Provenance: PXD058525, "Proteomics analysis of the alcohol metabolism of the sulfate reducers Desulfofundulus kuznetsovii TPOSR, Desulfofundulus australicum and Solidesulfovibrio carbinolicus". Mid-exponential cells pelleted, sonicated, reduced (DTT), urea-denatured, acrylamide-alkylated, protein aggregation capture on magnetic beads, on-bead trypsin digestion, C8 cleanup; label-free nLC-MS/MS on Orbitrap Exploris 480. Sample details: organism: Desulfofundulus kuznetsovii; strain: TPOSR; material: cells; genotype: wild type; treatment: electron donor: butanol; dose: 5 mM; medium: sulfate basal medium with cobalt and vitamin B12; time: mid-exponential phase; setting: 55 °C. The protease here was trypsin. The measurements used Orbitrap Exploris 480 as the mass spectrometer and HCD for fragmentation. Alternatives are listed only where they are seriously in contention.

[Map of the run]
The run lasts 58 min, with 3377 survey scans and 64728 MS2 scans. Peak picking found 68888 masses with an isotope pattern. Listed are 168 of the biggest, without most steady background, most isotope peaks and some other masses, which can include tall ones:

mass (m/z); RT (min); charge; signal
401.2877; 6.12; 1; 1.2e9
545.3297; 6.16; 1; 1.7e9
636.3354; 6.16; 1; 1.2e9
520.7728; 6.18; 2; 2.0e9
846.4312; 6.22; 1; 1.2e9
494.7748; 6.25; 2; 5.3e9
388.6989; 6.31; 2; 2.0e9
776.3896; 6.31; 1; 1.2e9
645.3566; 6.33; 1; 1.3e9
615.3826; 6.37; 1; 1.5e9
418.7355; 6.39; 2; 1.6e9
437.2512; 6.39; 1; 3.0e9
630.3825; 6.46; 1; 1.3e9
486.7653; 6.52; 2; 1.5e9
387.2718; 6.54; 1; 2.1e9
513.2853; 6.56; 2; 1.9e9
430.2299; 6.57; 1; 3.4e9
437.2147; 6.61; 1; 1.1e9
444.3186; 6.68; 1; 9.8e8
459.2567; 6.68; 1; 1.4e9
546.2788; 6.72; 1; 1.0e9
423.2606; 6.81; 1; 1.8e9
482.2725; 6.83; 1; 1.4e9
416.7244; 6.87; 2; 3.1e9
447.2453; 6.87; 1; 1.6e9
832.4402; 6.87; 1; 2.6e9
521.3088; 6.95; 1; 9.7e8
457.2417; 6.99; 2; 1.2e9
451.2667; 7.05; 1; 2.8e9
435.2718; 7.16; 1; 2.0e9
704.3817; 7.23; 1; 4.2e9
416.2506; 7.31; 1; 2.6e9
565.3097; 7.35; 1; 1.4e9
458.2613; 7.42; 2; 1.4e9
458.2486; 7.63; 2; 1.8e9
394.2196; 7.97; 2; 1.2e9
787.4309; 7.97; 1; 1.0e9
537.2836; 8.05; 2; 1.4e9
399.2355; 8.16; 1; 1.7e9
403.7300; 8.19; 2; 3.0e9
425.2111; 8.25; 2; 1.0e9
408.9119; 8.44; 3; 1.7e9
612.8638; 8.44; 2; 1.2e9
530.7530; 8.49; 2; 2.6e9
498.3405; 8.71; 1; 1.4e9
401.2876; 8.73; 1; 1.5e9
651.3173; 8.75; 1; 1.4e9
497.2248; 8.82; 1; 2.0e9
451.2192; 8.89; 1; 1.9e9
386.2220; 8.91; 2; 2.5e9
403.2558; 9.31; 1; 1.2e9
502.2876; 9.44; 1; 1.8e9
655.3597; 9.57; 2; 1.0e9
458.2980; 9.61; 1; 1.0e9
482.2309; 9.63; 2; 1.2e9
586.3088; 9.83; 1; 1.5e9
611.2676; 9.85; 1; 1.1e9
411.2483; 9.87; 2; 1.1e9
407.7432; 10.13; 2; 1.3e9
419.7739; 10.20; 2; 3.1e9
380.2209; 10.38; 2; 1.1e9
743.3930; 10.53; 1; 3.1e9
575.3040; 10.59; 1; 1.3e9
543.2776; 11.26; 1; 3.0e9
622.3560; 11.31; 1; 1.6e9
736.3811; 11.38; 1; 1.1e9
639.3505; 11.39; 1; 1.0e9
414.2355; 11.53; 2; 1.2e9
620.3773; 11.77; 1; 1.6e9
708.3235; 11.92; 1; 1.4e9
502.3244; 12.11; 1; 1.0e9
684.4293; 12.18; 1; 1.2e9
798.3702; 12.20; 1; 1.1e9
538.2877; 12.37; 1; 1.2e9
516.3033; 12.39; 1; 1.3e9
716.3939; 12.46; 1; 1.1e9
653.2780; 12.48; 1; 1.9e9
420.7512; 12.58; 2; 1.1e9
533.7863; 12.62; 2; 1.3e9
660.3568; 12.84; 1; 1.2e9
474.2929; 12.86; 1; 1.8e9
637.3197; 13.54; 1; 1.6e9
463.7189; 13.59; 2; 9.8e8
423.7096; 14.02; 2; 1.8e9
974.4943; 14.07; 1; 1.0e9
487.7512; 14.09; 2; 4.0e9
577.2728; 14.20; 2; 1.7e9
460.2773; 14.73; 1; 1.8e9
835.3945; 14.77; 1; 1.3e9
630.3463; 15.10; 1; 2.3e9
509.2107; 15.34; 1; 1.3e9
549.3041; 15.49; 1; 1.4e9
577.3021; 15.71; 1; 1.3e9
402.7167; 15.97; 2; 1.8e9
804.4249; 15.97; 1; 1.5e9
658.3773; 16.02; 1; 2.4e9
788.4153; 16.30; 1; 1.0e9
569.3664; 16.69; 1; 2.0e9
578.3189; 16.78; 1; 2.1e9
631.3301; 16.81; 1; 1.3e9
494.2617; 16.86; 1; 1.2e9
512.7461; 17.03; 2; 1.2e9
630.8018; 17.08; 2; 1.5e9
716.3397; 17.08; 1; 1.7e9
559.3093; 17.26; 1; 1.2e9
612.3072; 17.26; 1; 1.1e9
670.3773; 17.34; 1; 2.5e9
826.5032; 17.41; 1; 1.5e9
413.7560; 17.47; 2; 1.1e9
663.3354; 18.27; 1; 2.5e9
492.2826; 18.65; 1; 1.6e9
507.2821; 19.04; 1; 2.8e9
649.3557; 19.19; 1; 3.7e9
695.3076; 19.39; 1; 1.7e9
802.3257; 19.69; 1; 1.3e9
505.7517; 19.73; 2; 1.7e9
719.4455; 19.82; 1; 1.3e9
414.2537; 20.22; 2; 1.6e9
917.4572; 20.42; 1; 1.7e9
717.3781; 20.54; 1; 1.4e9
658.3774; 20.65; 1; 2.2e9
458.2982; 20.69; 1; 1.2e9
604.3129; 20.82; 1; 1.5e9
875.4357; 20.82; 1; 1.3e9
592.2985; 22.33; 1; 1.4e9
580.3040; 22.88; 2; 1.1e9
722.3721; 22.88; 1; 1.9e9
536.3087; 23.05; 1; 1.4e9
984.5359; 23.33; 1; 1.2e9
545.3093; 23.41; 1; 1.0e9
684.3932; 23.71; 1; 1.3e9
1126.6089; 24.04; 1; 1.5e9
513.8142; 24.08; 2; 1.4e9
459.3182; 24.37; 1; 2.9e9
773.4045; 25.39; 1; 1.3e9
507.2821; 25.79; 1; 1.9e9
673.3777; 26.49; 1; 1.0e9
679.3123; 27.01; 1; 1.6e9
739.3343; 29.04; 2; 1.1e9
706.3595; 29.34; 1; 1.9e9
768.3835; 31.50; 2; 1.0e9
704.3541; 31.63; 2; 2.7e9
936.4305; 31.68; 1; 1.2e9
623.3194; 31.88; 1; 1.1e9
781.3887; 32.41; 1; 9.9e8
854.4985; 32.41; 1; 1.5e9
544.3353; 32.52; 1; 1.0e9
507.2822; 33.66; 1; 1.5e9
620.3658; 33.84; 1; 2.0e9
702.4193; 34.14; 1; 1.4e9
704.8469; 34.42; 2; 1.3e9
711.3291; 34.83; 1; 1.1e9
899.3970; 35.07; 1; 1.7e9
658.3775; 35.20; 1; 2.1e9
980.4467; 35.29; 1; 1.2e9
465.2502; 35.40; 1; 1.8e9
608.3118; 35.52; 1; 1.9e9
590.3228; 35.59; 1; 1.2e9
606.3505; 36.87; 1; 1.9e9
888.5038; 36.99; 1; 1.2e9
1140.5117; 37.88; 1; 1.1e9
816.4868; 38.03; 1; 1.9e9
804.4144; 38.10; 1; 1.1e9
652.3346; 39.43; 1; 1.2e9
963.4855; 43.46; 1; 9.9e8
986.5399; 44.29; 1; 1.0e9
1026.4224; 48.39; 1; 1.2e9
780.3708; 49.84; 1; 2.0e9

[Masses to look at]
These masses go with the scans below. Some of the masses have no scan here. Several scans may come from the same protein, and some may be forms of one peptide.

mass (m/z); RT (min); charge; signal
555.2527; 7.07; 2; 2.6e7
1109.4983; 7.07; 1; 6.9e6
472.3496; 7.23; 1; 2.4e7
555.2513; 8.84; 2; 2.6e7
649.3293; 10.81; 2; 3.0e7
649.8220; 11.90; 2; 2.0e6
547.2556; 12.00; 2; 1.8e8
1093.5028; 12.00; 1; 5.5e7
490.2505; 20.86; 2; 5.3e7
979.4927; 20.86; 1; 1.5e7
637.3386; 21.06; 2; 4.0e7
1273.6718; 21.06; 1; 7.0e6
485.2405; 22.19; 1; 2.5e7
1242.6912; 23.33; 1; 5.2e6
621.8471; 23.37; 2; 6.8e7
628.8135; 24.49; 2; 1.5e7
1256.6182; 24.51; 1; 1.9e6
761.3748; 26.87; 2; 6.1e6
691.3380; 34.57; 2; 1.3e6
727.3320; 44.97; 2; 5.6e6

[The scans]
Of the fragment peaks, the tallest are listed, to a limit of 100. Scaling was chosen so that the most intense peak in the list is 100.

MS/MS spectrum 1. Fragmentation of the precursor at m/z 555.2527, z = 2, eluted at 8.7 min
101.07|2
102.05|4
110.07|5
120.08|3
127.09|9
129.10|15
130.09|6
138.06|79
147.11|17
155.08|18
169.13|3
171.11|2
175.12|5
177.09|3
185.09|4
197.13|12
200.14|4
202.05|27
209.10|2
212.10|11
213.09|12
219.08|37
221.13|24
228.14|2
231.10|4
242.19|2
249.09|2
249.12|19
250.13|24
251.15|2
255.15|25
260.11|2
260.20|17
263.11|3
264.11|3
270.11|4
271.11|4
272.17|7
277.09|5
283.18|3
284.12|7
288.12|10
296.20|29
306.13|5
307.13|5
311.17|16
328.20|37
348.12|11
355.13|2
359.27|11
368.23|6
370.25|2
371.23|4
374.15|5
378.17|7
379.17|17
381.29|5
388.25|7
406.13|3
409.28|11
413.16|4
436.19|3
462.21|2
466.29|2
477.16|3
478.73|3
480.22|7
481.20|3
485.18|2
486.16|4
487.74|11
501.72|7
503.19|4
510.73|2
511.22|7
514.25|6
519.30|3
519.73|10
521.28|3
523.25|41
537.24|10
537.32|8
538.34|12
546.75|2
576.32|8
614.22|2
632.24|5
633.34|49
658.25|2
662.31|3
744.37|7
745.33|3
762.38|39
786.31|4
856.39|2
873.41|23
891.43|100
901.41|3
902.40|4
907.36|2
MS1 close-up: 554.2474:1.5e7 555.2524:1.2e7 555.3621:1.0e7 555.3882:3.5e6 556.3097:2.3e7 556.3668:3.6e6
Fragment annotation: 101.07 -> Q immonium; 102.05 -> E immonium; 129.10 -> y_1-H2O; 130.09 -> y_1-NH3; 147.11 -> y_1; 155.08 -> b_2-CH4SO; 219.08 -> b_2; 242.19 -> y_2-H2O; 260.20 -> y_2; 284.12 -> b_3-CH4SO; 348.12 -> b_3; 370.25 -> y_3-H2O; 371.23 -> y_3-NH3; 374.15 -> internal GGMQ; 388.25 -> y_3; 406.13 -> internal M(ox)EE; 413.16 -> b_4-CH4SO; 477.16 -> b_4; 487.74 -> y_9-CH4SO²⁺; 510.73 -> y_9-H2O²⁺; 511.22 -> y_9-NH3²⁺; 519.73 -> y_9²⁺; 523.25 -> precursor-CH4SO²⁺; 576.32 -> y_5; 633.34 -> y_6; 658.25 -> b_7-CH4SO; 744.37 -> y_7-H2O; 762.38 -> y_7; 786.31 -> b_8-CH4SO; 873.41 -> y_8-H2O; 891.43 -> y_8
Match: AM(ox)EEGGMQIK
Probability: 99%
From: Uncharacterized protein (SAMN02745218_01506, A0A1M4Z2Q6, Desulfofundulus australicus)

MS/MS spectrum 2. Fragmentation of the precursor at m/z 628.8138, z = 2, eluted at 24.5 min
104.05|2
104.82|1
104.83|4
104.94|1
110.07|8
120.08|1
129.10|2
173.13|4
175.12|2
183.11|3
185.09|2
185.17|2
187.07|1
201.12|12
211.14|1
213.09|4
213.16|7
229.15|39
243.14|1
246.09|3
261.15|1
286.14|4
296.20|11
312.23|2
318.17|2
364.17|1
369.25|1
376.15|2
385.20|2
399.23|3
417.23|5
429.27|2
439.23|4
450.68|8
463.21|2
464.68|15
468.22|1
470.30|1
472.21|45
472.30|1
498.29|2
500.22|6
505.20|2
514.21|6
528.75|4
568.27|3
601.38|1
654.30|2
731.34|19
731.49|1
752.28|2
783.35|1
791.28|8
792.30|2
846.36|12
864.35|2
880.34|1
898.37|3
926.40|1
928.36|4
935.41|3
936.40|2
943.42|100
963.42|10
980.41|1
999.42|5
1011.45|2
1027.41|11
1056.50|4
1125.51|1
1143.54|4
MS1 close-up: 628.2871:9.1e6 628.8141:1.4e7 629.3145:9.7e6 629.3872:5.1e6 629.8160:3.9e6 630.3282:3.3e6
Fragment annotation: 173.13 -> a_2; 175.12 -> y_1; 183.11 -> b_2-H2O; 185.09 -> internal PD-CO; 201.12 -> b_2; 211.14 -> internal IP; 213.09 -> internal PD; 296.20 -> b_3-H2O; 376.15 -> internal PDY; 439.23 -> y_3; 463.21 -> y_7-H2O²⁺; 472.21 -> y_7²⁺; 505.20 -> internal PDYE; 528.75 -> y_8²⁺; 568.27 -> y_4; 731.34 -> y_5; 846.36 -> y_6; 943.42 -> y_7; 1056.50 -> y_8; 1125.51 -> y_9-H2O; 1143.54 -> y_9
Match: LSIPDYEYTR
Probability: 99%
From: Thiosulfate reductase / polysulfide reductase chain A (SAMN02745219_00144, A0A1M6AHT1, Desulfofundulus thermosubterraneus)

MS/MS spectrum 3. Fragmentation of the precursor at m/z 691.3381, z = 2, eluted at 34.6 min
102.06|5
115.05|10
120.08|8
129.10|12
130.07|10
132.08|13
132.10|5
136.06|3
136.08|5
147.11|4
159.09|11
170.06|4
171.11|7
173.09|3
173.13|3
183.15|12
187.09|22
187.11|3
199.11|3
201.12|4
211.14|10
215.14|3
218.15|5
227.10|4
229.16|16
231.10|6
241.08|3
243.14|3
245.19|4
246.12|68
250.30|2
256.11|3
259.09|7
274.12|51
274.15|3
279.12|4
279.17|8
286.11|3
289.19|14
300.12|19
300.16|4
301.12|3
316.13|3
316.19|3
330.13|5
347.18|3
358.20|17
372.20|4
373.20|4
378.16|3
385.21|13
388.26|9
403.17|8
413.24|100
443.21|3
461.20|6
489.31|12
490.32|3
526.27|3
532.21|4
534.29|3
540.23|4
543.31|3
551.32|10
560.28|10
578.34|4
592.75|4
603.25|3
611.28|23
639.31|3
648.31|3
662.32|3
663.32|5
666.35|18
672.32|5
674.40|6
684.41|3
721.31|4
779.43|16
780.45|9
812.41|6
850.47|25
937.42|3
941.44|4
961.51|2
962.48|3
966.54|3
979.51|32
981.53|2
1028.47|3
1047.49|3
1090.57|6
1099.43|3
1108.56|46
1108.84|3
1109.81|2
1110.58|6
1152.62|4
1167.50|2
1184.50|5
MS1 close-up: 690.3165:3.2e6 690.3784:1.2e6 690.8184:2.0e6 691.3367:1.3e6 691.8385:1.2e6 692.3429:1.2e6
Fragment annotation: 102.06 -> E immonium; 129.10 -> y_1-H2O; 136.08 -> Y immonium; 147.11 -> y_1; 159.09 -> W immonium; 201.12 -> y_2-NH3; 218.15 -> y_2; 246.12 -> a_2; 256.11 -> b_2-H2O; 274.12 -> b_2; 289.19 -> y_3; 300.16 -> internal ALD; 330.13 -> internal EEA; 388.26 -> y_4; 403.17 -> b_3; 443.21 -> internal EEAL; 532.21 -> b_4; 534.29 -> y_5-NH3; 551.32 -> y_5; 603.25 -> b_5; 639.31 -> y_11-NH3²⁺; 666.35 -> y_6; 779.43 -> y_7; 850.47 -> y_8; 961.51 -> y_9-H2O; 962.48 -> y_9-NH3; 979.51 -> y_9; 1108.56 -> y_10
Match: SWEEALDYVAAK
Probability: 99%
From: Thiosulfate reductase / polysulfide reductase chain A (SAMN02745219_00144, A0A1M6AHT1, Desulfofundulus thermosubterraneus)

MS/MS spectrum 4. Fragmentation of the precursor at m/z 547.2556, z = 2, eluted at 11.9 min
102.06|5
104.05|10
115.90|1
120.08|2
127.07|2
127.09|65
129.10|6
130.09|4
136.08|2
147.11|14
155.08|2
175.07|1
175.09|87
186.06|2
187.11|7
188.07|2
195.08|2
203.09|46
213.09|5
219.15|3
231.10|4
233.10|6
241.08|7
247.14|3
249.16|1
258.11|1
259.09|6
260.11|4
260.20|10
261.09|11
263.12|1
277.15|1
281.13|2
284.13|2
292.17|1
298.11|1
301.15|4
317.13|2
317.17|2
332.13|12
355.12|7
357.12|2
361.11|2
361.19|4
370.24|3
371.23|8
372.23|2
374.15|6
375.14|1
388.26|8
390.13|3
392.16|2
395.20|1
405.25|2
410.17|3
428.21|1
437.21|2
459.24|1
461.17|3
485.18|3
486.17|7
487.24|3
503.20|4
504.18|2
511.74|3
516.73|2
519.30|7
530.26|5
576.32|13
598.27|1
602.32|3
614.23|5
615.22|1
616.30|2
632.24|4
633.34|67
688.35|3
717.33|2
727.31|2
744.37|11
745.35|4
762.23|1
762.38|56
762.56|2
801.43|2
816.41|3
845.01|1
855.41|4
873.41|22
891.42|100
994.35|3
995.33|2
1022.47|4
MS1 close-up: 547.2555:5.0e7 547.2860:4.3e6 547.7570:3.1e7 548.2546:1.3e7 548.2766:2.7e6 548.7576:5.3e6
Relative to scan 1, the neutral mass is about 15.99 Da lighter. Recurring here: that scan's y_1, y_2, y_3, y_5, y_6, y_7 and y_8. Moved by the same mass, divided by the ion's charge: that scan's b_2 to 203.09, b_3 to 332.13, b_4 to 461.17, y_9²⁺ to 511.74.
Fragment annotation: 102.06 -> E immonium; 104.05 -> M immonium; 129.10 -> y_1-H2O; 130.09 -> y_1-NH3; 147.11 -> y_1; 175.09 -> a_2; 203.09 -> b_2; 231.10 -> internal EE-CO; 233.10 -> internal ME-CO; 241.08 -> internal EE-H2O; 259.09 -> internal EE; 260.11 -> internal MQ; 260.20 -> y_2; 261.09 -> internal ME; 317.13 -> internal GMQ; 317.17 -> y_6²⁺; 332.13 -> b_3; 370.24 -> y_3-H2O; 371.23 -> y_3-NH3; 374.15 -> internal GGMQ; 388.26 -> y_3; 390.13 -> internal MEE; 437.21 -> y_8-H2O²⁺; 461.17 -> b_4; 511.74 -> y_9²⁺; 519.30 -> y_4; 576.32 -> y_5; 633.34 -> y_6; 744.37 -> y_7-H2O; 762.38 -> y_7; 873.41 -> y_8-H2O; 891.42 -> y_8; 1022.47 -> y_9
Match: AMEEGGMQIK
Probability: 99%
From: Uncharacterized protein (SAMN02745218_01506, A0A1M4Z2Q6, Desulfofundulus australicus)

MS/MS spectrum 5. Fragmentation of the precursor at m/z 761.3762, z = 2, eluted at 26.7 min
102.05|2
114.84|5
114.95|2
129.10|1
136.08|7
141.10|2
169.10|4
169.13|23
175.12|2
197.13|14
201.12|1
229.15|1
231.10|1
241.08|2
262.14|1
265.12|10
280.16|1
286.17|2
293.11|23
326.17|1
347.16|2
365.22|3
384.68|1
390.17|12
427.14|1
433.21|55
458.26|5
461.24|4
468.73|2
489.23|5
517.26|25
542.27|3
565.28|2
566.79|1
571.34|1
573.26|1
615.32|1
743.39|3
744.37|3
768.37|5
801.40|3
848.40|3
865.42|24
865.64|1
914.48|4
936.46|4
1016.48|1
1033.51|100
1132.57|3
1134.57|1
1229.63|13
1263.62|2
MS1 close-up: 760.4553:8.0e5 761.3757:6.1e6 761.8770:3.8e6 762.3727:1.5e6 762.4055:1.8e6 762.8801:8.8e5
Fragment annotation: 102.05 -> E immonium; 136.08 -> Y immonium; 169.10 -> internal PA; 169.13 -> internal PV-CO; 175.12 -> y_1; 197.13 -> internal PV; 265.12 -> a_2; 293.11 -> b_2; 326.17 -> internal EPV; 365.22 -> internal PVPA; 384.68 -> y_6²⁺; 390.17 -> b_3; 433.21 -> y_7²⁺; 461.24 -> a_4; 468.73 -> y_8²⁺; 489.23 -> b_4; 517.26 -> y_9²⁺; 542.27 -> y_4; 566.79 -> y_10²⁺; 615.32 -> y_11²⁺; 768.37 -> y_6; 848.40 -> y_7-NH3; 865.42 -> y_7; 936.46 -> y_8; 1016.48 -> y_9-NH3; 1033.51 -> y_9; 1132.57 -> y_10; 1229.63 -> y_11
Match: YEPVPAPPEGYFR
Probability: 99%
From: Thiosulfate reductase / polysulfide reductase chain A (SAMN02745219_00144, A0A1M6AHT1, Desulfofundulus thermosubterraneus)

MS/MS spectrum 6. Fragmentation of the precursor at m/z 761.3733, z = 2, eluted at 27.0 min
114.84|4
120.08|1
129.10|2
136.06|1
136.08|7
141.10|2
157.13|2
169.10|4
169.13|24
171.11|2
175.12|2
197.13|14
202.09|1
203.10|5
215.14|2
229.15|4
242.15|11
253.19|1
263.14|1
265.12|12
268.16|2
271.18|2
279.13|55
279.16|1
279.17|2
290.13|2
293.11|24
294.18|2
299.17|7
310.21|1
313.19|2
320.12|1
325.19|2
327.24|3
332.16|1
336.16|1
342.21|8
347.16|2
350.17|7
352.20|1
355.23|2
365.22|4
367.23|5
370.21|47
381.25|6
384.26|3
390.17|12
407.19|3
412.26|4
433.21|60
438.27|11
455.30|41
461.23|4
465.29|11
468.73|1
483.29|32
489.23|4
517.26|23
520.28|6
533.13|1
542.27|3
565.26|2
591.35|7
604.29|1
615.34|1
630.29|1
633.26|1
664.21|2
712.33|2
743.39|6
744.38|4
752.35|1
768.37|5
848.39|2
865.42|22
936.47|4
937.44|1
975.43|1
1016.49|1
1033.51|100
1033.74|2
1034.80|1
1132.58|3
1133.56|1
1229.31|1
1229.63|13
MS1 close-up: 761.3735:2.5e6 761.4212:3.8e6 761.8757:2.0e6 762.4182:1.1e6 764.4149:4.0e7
The same precursor as scan 5 and at about the same time. Recurring here: scan 5's y_7, y_7²⁺, y_8, y_8²⁺, y_9, y_9²⁺, y_10 and y_11.
Fragment annotation: 120.08 -> F immonium; 136.08 -> Y immonium; 141.10 -> internal PA-CO; 169.10 -> internal PA; 169.13 -> internal PV-CO; 175.12 -> y_1; 197.13 -> internal PV; 265.12 -> a_2; 268.16 -> internal VPA; 293.11 -> b_2; 294.18 -> internal PVP; 365.22 -> internal PVPA; 390.17 -> b_3; 433.21 -> y_7²⁺; 468.73 -> y_8²⁺; 489.23 -> b_4; 517.26 -> y_9²⁺; 542.27 -> y_4; 768.37 -> y_6; 848.39 -> y_7-NH3; 865.42 -> y_7; 936.47 -> y_8; 1016.49 -> y_9-NH3; 1033.51 -> y_9; 1132.58 -> y_10; 1229.63 -> y_11
Match: YEPVPAPPEGYFR
Probability: 99%
From: Thiosulfate reductase / polysulfide reductase chain A (SAMN02745219_00144, A0A1M6AHT1, Desulfofundulus thermosubterraneus)

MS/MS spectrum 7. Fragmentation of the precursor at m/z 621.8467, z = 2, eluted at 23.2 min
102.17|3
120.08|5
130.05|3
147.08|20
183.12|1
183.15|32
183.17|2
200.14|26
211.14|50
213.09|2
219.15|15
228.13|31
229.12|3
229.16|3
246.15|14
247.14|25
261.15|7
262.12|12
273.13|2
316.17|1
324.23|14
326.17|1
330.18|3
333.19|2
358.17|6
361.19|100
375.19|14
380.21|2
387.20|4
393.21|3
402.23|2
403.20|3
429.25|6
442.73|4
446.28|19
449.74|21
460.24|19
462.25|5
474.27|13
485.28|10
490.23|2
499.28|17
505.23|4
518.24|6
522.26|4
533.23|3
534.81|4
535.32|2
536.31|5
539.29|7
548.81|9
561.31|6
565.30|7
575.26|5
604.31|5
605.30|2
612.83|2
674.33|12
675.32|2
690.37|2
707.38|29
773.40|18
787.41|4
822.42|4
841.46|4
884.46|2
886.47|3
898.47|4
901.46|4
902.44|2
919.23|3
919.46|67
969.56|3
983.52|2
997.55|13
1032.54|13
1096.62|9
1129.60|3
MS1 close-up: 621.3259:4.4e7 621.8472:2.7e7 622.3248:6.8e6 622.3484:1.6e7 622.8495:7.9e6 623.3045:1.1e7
Fragment annotation: 130.05 -> y_1-NH3; 147.08 -> y_1; 183.15 -> a_2; 211.14 -> b_2; 213.09 -> internal PD; 228.13 -> y_2-H2O; 229.12 -> y_2-NH3; 246.15 -> y_2; 324.23 -> b_3; 326.17 -> internal LPD; 402.23 -> y_4; 403.20 -> y_8-NH3²⁺; 449.74 -> b_9²⁺; 460.24 -> y_9²⁺; 462.25 -> internal PAHGV; 499.28 -> b_10²⁺; 518.24 -> internal PDPAH; 536.31 -> b_5; 539.29 -> y_5; 548.81 -> b_11²⁺; 561.31 -> internal PAHGVV; 565.30 -> y_11²⁺; 575.26 -> internal PDPAHG; 707.38 -> y_7; 822.42 -> y_8; 841.46 -> b_8; 898.47 -> b_9; 901.46 -> y_9-H2O; 902.44 -> y_9-NH3; 919.46 -> y_9; 997.55 -> b_10; 1032.54 -> y_10; 1096.62 -> b_11; 1129.60 -> y_11
Match: LPLPDPAHGVVQ
Probability: 99%
From: Thiosulfate reductase / polysulfide reductase chain A (SAMN02745219_00144, A0A1M6AHT1, Desulfofundulus thermosubterraneus)

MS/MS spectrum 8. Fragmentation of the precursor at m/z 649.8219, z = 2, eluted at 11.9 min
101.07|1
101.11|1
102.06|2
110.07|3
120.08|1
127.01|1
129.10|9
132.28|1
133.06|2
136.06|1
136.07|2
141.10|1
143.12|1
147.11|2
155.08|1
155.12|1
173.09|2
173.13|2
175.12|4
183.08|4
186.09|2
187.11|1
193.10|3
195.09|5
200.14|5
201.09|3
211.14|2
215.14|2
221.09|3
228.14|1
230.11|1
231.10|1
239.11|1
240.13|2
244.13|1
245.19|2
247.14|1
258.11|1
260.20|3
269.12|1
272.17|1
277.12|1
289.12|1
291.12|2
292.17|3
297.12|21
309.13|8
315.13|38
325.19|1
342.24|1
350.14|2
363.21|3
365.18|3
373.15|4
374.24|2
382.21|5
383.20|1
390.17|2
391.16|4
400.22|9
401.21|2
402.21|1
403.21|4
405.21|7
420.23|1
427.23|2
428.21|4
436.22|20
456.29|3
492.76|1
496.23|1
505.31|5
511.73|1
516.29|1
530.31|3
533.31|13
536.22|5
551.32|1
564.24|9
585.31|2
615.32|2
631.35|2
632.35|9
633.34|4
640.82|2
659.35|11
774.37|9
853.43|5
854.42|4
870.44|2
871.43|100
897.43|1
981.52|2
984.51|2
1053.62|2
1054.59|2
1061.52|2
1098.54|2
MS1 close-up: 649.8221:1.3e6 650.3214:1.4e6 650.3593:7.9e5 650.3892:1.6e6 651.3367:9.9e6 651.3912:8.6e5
Fragment annotation: 101.07 -> Q immonium; 102.06 -> a_1; 173.09 -> a_2; 175.12 -> y_1; 183.08 -> b_2-H2O; 186.09 -> internal AN; 200.14 -> internal NI-CO; 201.09 -> b_2; 211.14 -> internal IP; 228.14 -> internal NI; 297.12 -> b_3-H2O; 315.13 -> b_3; 325.19 -> internal NIP; 400.22 -> a_4; 428.21 -> b_4; 436.22 -> y_7²⁺; 492.76 -> y_8²⁺; 530.31 -> y_4; 585.31 -> y_10²⁺; 640.82 -> precursor-H2O²⁺; 659.35 -> y_5; 774.37 -> y_6; 853.43 -> y_7-H2O; 854.42 -> y_7-NH3; 871.43 -> y_7; 984.51 -> y_8; 1098.54 -> y_9
Match: EANIPN(deam)ENIQR
Probability: 99%
From: Probable transcriptional regulatory protein SAMN02745219_01919 (SAMN02745219_01919, A0A1M6H737, Desulfofundulus thermosubterraneus)

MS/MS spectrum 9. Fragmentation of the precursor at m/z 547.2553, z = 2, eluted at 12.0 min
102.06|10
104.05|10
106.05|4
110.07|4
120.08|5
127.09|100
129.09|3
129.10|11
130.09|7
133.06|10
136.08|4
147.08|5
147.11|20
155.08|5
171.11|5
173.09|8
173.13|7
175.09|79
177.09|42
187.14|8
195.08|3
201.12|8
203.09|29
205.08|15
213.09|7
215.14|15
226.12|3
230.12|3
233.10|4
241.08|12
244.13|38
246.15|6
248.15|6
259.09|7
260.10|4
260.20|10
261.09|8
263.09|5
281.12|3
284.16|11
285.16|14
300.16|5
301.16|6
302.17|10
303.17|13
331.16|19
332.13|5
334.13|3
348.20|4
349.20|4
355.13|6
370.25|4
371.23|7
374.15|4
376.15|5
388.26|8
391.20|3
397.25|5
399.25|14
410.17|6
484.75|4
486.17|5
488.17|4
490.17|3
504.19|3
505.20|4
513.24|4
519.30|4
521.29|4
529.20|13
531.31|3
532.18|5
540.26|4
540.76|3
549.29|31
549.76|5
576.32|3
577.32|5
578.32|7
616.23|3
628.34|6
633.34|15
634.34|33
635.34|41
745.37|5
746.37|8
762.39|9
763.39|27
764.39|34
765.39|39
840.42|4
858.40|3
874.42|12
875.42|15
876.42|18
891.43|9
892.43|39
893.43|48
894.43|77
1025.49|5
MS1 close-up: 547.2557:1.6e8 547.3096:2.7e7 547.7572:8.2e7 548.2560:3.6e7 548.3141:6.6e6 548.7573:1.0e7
Same precursor as scan 4 and at about the same time. Recurring here: that scan's y_1, y_2, y_3, y_4, y_5, y_6, y_7 and y_8.
Fragment annotation: 102.06 -> E immonium; 104.05 -> M immonium; 129.10 -> y_1-H2O; 130.09 -> y_1-NH3; 147.11 -> y_1; 175.09 -> a_2; 203.09 -> b_2; 260.20 -> y_2; 332.13 -> b_3; 370.25 -> y_3-H2O; 371.23 -> y_3-NH3; 388.26 -> y_3; 519.30 -> y_4; 576.32 -> y_5; 633.34 -> y_6; 762.39 -> y_7; 891.43 -> y_8
Match: AMEEGGMQIK
Probability: 99%
From: Uncharacterized protein (SAMN02745218_01506, A0A1M4Z2Q6, Desulfofundulus australicus)

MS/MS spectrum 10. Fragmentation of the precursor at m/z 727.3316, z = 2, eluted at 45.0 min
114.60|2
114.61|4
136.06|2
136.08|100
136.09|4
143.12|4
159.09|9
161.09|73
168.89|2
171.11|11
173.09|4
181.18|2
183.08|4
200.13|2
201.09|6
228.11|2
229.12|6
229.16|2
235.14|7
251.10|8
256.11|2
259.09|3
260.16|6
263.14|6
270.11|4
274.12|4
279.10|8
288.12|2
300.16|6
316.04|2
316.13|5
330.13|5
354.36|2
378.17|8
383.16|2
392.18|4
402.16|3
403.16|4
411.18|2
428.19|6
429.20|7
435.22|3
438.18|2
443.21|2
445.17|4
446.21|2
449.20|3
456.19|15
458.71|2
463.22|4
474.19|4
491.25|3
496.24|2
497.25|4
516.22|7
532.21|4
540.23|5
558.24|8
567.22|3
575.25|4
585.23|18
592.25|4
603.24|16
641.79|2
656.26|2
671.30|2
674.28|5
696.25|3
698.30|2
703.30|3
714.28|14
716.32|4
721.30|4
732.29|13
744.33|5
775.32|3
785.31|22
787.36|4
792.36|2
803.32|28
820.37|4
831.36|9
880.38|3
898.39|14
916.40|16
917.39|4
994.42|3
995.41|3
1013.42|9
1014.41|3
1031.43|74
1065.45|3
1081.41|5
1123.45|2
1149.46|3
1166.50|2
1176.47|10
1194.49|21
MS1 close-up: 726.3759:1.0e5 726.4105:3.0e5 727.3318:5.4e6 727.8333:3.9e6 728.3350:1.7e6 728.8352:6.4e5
Fragment annotation: 136.08 -> Y immonium; 143.12 -> internal VA-CO; 159.09 -> W immonium; 161.09 -> y_2; 171.11 -> internal VA; 173.09 -> a_2; 183.08 -> b_2-H2O; 201.09 -> b_2; 229.12 -> internal LD; 235.14 -> internal YV-CO; 251.10 -> internal DY-CO; 256.11 -> internal SW-H2O; 259.09 -> internal EE; 260.16 -> y_3; 263.14 -> internal YV; 270.11 -> b_3-H2O; 274.12 -> internal SW; 279.10 -> internal DY; 288.12 -> b_3; 300.16 -> internal ALD; 316.13 -> internal WE; 330.13 -> internal EEA; 378.17 -> internal DYV; 392.18 -> internal LDY; 403.16 -> internal SWE; 429.20 -> internal EALD; 443.21 -> internal EEAL; 445.17 -> internal WEE; 446.21 -> a_4; 449.20 -> internal DYVA; 456.19 -> b_4-H2O; 463.22 -> internal ALDY; 474.19 -> b_4; 491.25 -> internal LDYV; 575.25 -> a_5; 585.23 -> b_5-H2O; 603.24 -> b_5; 714.28 -> b_6-H2O; 732.29 -> b_6; 775.32 -> a_7; 785.31 -> b_7-H2O; 803.32 -> b_7; 898.39 -> b_8-H2O; 916.40 -> b_8; 1013.42 -> b_9-H2O; 1031.43 -> b_9; 1166.50 -> a_10; 1176.47 -> b_10-H2O; 1194.49 -> b_10
Match: EASWEEALDYVAA
Probability: 99%
From: Thiosulfate reductase / polysulfide reductase chain A (SAMN02745219_00144, A0A1M6AHT1, Desulfofundulus thermosubterraneus)

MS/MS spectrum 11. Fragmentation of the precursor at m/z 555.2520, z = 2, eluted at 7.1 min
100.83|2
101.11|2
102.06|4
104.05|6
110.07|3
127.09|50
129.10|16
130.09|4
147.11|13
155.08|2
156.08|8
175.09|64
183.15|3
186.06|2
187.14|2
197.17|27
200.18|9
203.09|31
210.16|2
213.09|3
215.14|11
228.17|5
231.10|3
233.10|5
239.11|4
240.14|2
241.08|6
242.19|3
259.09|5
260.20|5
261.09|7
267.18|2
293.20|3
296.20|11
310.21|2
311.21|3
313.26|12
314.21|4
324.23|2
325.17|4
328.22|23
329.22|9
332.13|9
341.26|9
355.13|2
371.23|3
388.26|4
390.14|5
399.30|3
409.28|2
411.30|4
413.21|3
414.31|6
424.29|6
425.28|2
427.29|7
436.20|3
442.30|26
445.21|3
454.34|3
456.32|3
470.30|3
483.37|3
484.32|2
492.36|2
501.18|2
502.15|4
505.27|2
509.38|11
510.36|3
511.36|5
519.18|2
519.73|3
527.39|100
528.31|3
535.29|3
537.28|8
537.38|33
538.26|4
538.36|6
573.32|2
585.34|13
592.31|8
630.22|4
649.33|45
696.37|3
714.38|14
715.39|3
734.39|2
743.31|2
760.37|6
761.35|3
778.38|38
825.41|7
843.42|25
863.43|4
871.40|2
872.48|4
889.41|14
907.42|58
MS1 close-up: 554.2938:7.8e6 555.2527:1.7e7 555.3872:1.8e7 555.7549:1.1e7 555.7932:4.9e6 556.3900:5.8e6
The same precursor as scan 1, but 2 min earlier. A modification may sit on another residue here, which would move the fragments between the two sites. The peaks in common include scan 1's y_1, y_2, y_3 and y_9²⁺.
Fragment annotation: 101.11 -> K immonium; 102.06 -> E immonium; 104.05 -> M immonium; 129.10 -> y_1-H2O; 130.09 -> y_1-NH3; 147.11 -> y_1; 175.09 -> a_2; 203.09 -> b_2; 242.19 -> y_2-H2O; 260.20 -> y_2; 325.17 -> y_6²⁺; 332.13 -> b_3; 371.23 -> y_3-NH3; 388.26 -> y_3; 445.21 -> y_8-H2O²⁺; 519.73 -> y_9²⁺; 528.31 -> y_5-CH4SO; 535.29 -> y_4; 585.34 -> y_6-CH4SO; 592.31 -> y_5; 649.33 -> y_6; 714.38 -> y_7-CH4SO; 760.37 -> y_7-H2O; 761.35 -> y_7-NH3; 778.38 -> y_7; 843.42 -> y_8-CH4SO; 889.41 -> y_8-H2O; 907.42 -> y_8
Match: AMEEGGM(ox)QIK
Probability: 99%
From: Uncharacterized protein (SAMN02745218_01506, A0A1M4Z2Q6, Desulfofundulus australicus)

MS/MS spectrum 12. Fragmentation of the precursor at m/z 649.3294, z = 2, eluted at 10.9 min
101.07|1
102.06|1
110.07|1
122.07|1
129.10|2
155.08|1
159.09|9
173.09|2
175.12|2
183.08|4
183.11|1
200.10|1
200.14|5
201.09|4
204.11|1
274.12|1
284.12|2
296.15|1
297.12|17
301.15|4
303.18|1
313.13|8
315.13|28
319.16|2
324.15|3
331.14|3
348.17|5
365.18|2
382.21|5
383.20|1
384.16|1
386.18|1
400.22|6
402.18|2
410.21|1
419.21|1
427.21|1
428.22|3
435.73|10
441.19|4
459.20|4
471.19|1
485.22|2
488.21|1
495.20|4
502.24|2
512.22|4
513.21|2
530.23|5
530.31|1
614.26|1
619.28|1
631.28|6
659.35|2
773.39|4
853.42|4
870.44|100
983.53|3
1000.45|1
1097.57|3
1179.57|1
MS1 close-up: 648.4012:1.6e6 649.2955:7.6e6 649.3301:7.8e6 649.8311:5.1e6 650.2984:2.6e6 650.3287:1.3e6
Compared with scan 8, the neutral mass is about 0.99 Da lighter. Shared peaks include that scan's b_2, b_3, b_4, y_1, y_4 and y_5. Shifted by that mass, divided by the ion's charge: scan 8's y_6 to 773.39, y_7 to 870.44, y_7²⁺ to 435.73, y_8 to 983.53, y_9 to 1097.57.
Fragment annotation: 101.07 -> Q immonium; 102.06 -> a_1; 173.09 -> a_2; 175.12 -> y_1; 183.08 -> b_2-H2O; 201.09 -> b_2; 297.12 -> b_3-H2O; 303.18 -> y_2; 315.13 -> b_3; 400.22 -> a_4; 410.21 -> b_4-H2O; 427.21 -> y_7-NH3²⁺; 428.22 -> b_4; 435.73 -> y_7²⁺; 530.31 -> y_4; 659.35 -> y_5; 773.39 -> y_6; 853.42 -> y_7-NH3; 870.44 -> y_7; 983.53 -> y_8; 1097.57 -> y_9
Match: EANIPNENIQR
Probability: 99%
From: Probable transcriptional regulatory protein SAMN02745219_01919 (SAMN02745219_01919, A0A1M6H737, Desulfofundulus thermosubterraneus)

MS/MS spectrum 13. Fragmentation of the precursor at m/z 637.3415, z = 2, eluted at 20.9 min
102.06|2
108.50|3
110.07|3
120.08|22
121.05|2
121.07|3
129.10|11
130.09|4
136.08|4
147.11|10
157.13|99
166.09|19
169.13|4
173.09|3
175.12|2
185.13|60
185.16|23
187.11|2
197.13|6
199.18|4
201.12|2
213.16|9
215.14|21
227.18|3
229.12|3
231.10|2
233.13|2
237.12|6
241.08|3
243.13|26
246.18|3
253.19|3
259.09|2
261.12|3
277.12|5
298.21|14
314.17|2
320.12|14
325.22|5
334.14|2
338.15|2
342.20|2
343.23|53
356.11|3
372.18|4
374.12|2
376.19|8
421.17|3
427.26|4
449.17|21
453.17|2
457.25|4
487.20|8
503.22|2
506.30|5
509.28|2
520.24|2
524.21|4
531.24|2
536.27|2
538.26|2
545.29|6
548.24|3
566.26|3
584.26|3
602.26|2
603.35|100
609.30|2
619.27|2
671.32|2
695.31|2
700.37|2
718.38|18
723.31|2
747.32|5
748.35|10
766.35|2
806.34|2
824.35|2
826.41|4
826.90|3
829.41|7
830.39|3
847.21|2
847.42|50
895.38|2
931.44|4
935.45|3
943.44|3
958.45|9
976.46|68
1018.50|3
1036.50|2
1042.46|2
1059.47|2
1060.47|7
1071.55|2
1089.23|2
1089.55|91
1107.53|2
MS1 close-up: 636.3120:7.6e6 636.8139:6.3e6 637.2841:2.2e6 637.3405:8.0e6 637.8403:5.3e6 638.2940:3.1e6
Fragment annotation: 102.06 -> E immonium; 129.10 -> y_1-H2O; 130.09 -> y_1-NH3; 136.08 -> Y immonium; 147.11 -> y_1; 157.13 -> a_2; 169.13 -> internal PV-CO; 185.13 -> b_2; 197.13 -> internal PV; 199.18 -> internal IL-CO; 215.14 -> internal LE-CO; 227.18 -> internal IL; 231.10 -> internal EE-CO; 233.13 -> internal PY-CO; 241.08 -> internal EE-H2O; 243.13 -> internal LE; 246.18 -> y_2; 259.09 -> internal EE; 261.12 -> internal PY; 298.21 -> b_3; 325.22 -> y_3-H2O; 343.23 -> y_3; 356.11 -> internal EED-H2O; 372.18 -> internal LEE; 374.12 -> internal EED; 427.26 -> b_4; 487.20 -> internal LEED; 506.30 -> y_4; 536.27 -> y_9-H2O²⁺; 603.35 -> y_5; 671.32 -> b_6; 700.37 -> y_6-H2O; 718.38 -> y_6; 829.41 -> y_7-H2O; 830.39 -> y_7-NH3; 847.42 -> y_7; 931.44 -> b_8; 958.45 -> y_8-H2O; 976.46 -> y_8; 1089.55 -> y_9
Match: AILEEDPYPVK
Probability: 99%
From: Thiosulfate reductase / polysulfide reductase chain A (SAMN02745219_00144, A0A1M6AHT1, Desulfofundulus thermosubterraneus)

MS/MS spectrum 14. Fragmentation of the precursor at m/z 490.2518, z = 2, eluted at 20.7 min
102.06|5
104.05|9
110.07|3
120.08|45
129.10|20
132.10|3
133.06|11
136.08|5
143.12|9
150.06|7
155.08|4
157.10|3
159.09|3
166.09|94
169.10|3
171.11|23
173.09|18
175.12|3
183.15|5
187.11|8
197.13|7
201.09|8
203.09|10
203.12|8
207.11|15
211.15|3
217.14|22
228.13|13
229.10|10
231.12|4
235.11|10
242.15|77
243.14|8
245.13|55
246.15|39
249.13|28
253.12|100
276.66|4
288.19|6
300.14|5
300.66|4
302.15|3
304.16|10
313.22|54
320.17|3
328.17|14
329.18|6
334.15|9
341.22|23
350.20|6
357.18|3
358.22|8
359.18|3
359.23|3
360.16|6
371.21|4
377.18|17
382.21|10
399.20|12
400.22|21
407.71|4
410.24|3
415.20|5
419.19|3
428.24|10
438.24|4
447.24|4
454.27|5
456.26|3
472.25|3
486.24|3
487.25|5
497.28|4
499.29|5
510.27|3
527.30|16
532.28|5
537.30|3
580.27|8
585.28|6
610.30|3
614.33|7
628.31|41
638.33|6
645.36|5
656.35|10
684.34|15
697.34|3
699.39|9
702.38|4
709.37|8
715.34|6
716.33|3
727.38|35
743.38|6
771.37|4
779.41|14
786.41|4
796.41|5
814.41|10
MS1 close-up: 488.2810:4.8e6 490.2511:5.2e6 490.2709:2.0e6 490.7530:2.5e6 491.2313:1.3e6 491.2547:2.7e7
Fragment annotation: 102.06 -> E immonium; 104.05 -> M immonium; 120.08 -> F immonium; 166.09 -> y_1; 173.09 -> a_2; 201.09 -> b_2; 235.11 -> y_2-H2O; 253.12 -> y_2; 300.14 -> internal APM; 328.17 -> internal PMV; 329.18 -> b_3; 382.21 -> b_4-H2O; 399.20 -> internal APMV; 400.22 -> b_4; 407.71 -> b_8²⁺; 415.20 -> internal PMVS; 497.28 -> b_5; 610.30 -> b_6-H2O; 628.31 -> b_6; 699.39 -> a_7; 709.37 -> b_7-H2O; 727.38 -> b_7; 779.41 -> y_7; 786.41 -> a_8; 796.41 -> b_8-H2O; 814.41 -> b_8
Match: AEKAPMVSF
Probability: 99%
From: Uncharacterized protein (SAMN02745218_01506, A0A1M4Z2Q6, Desulfofundulus australicus)

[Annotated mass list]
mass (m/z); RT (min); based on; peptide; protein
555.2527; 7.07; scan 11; AMEEGGM(ox)QIK; Uncharacterized protein (A0A1M4Z2Q6)
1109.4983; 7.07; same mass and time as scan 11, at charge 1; AMEEGGM(ox)QIK; Uncharacterized protein (A0A1M4Z2Q6)
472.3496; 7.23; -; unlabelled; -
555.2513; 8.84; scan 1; AM(ox)EEGGMQIK; Uncharacterized protein (A0A1M4Z2Q6)
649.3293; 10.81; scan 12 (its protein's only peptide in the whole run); EANIPNENIQR; Probable transcriptional regulatory protein SAMN02745219_01919 (A0A1M6H737) (rests on one peptide)
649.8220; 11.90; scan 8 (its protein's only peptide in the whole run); EANIPN(deam)ENIQR; Probable transcriptional regulatory protein SAMN02745219_01919 (A0A1M6H737) (rests on one peptide)
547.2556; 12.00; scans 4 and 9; AMEEGGMQIK; Uncharacterized protein (A0A1M4Z2Q6)
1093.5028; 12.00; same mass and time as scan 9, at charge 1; AMEEGGMQIK; Uncharacterized protein (A0A1M4Z2Q6)
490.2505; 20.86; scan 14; AEKAPMVSF; Uncharacterized protein (A0A1M4Z2Q6)
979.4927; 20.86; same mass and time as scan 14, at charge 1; AEKAPMVSF; Uncharacterized protein (A0A1M4Z2Q6)
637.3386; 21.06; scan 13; AILEEDPYPVK; Thiosulfate reductase / polysulfide reductase chain A (A0A1M6AHT1)
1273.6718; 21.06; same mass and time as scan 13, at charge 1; AILEEDPYPVK; Thiosulfate reductase / polysulfide reductase chain A (A0A1M6AHT1)
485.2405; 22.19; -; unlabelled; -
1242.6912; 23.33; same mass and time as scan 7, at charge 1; LPLPDPAHGVVQ; Thiosulfate reductase / polysulfide reductase chain A (A0A1M6AHT1)
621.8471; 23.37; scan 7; LPLPDPAHGVVQ; Thiosulfate reductase / polysulfide reductase chain A (A0A1M6AHT1)
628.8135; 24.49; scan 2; LSIPDYEYTR; Thiosulfate reductase / polysulfide reductase chain A (A0A1M6AHT1)
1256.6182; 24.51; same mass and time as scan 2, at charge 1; LSIPDYEYTR; Thiosulfate reductase / polysulfide reductase chain A (A0A1M6AHT1)
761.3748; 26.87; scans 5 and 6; YEPVPAPPEGYFR; Thiosulfate reductase / polysulfide reductase chain A (A0A1M6AHT1)
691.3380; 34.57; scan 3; SWEEALDYVAAK; Thiosulfate reductase / polysulfide reductase chain A (A0A1M6AHT1)
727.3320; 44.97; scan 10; EASWEEALDYVAA; Thiosulfate reductase / polysulfide reductase chain A (A0A1M6AHT1)

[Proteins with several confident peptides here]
- Scans 1, 4, 9, 11 and 14: 2 peptides of Uncharacterized protein (SAMN02745218_01506, A0A1M4Z2Q6, Desulfofundulus australicus). These scans cover residues 13-21 and 56-65 of its 108 residues.
- Scans 2, 3, 5, 6, 7, 10 and 13: 6 peptides of Thiosulfate reductase / polysulfide reductase chain A (SAMN02745219_00144, A0A1M6AHT1, Desulfofundulus thermosubterraneus). These scans cover residues 76-89, 361-372, 377-387, 398-407 and 560-572 of its 694 residues.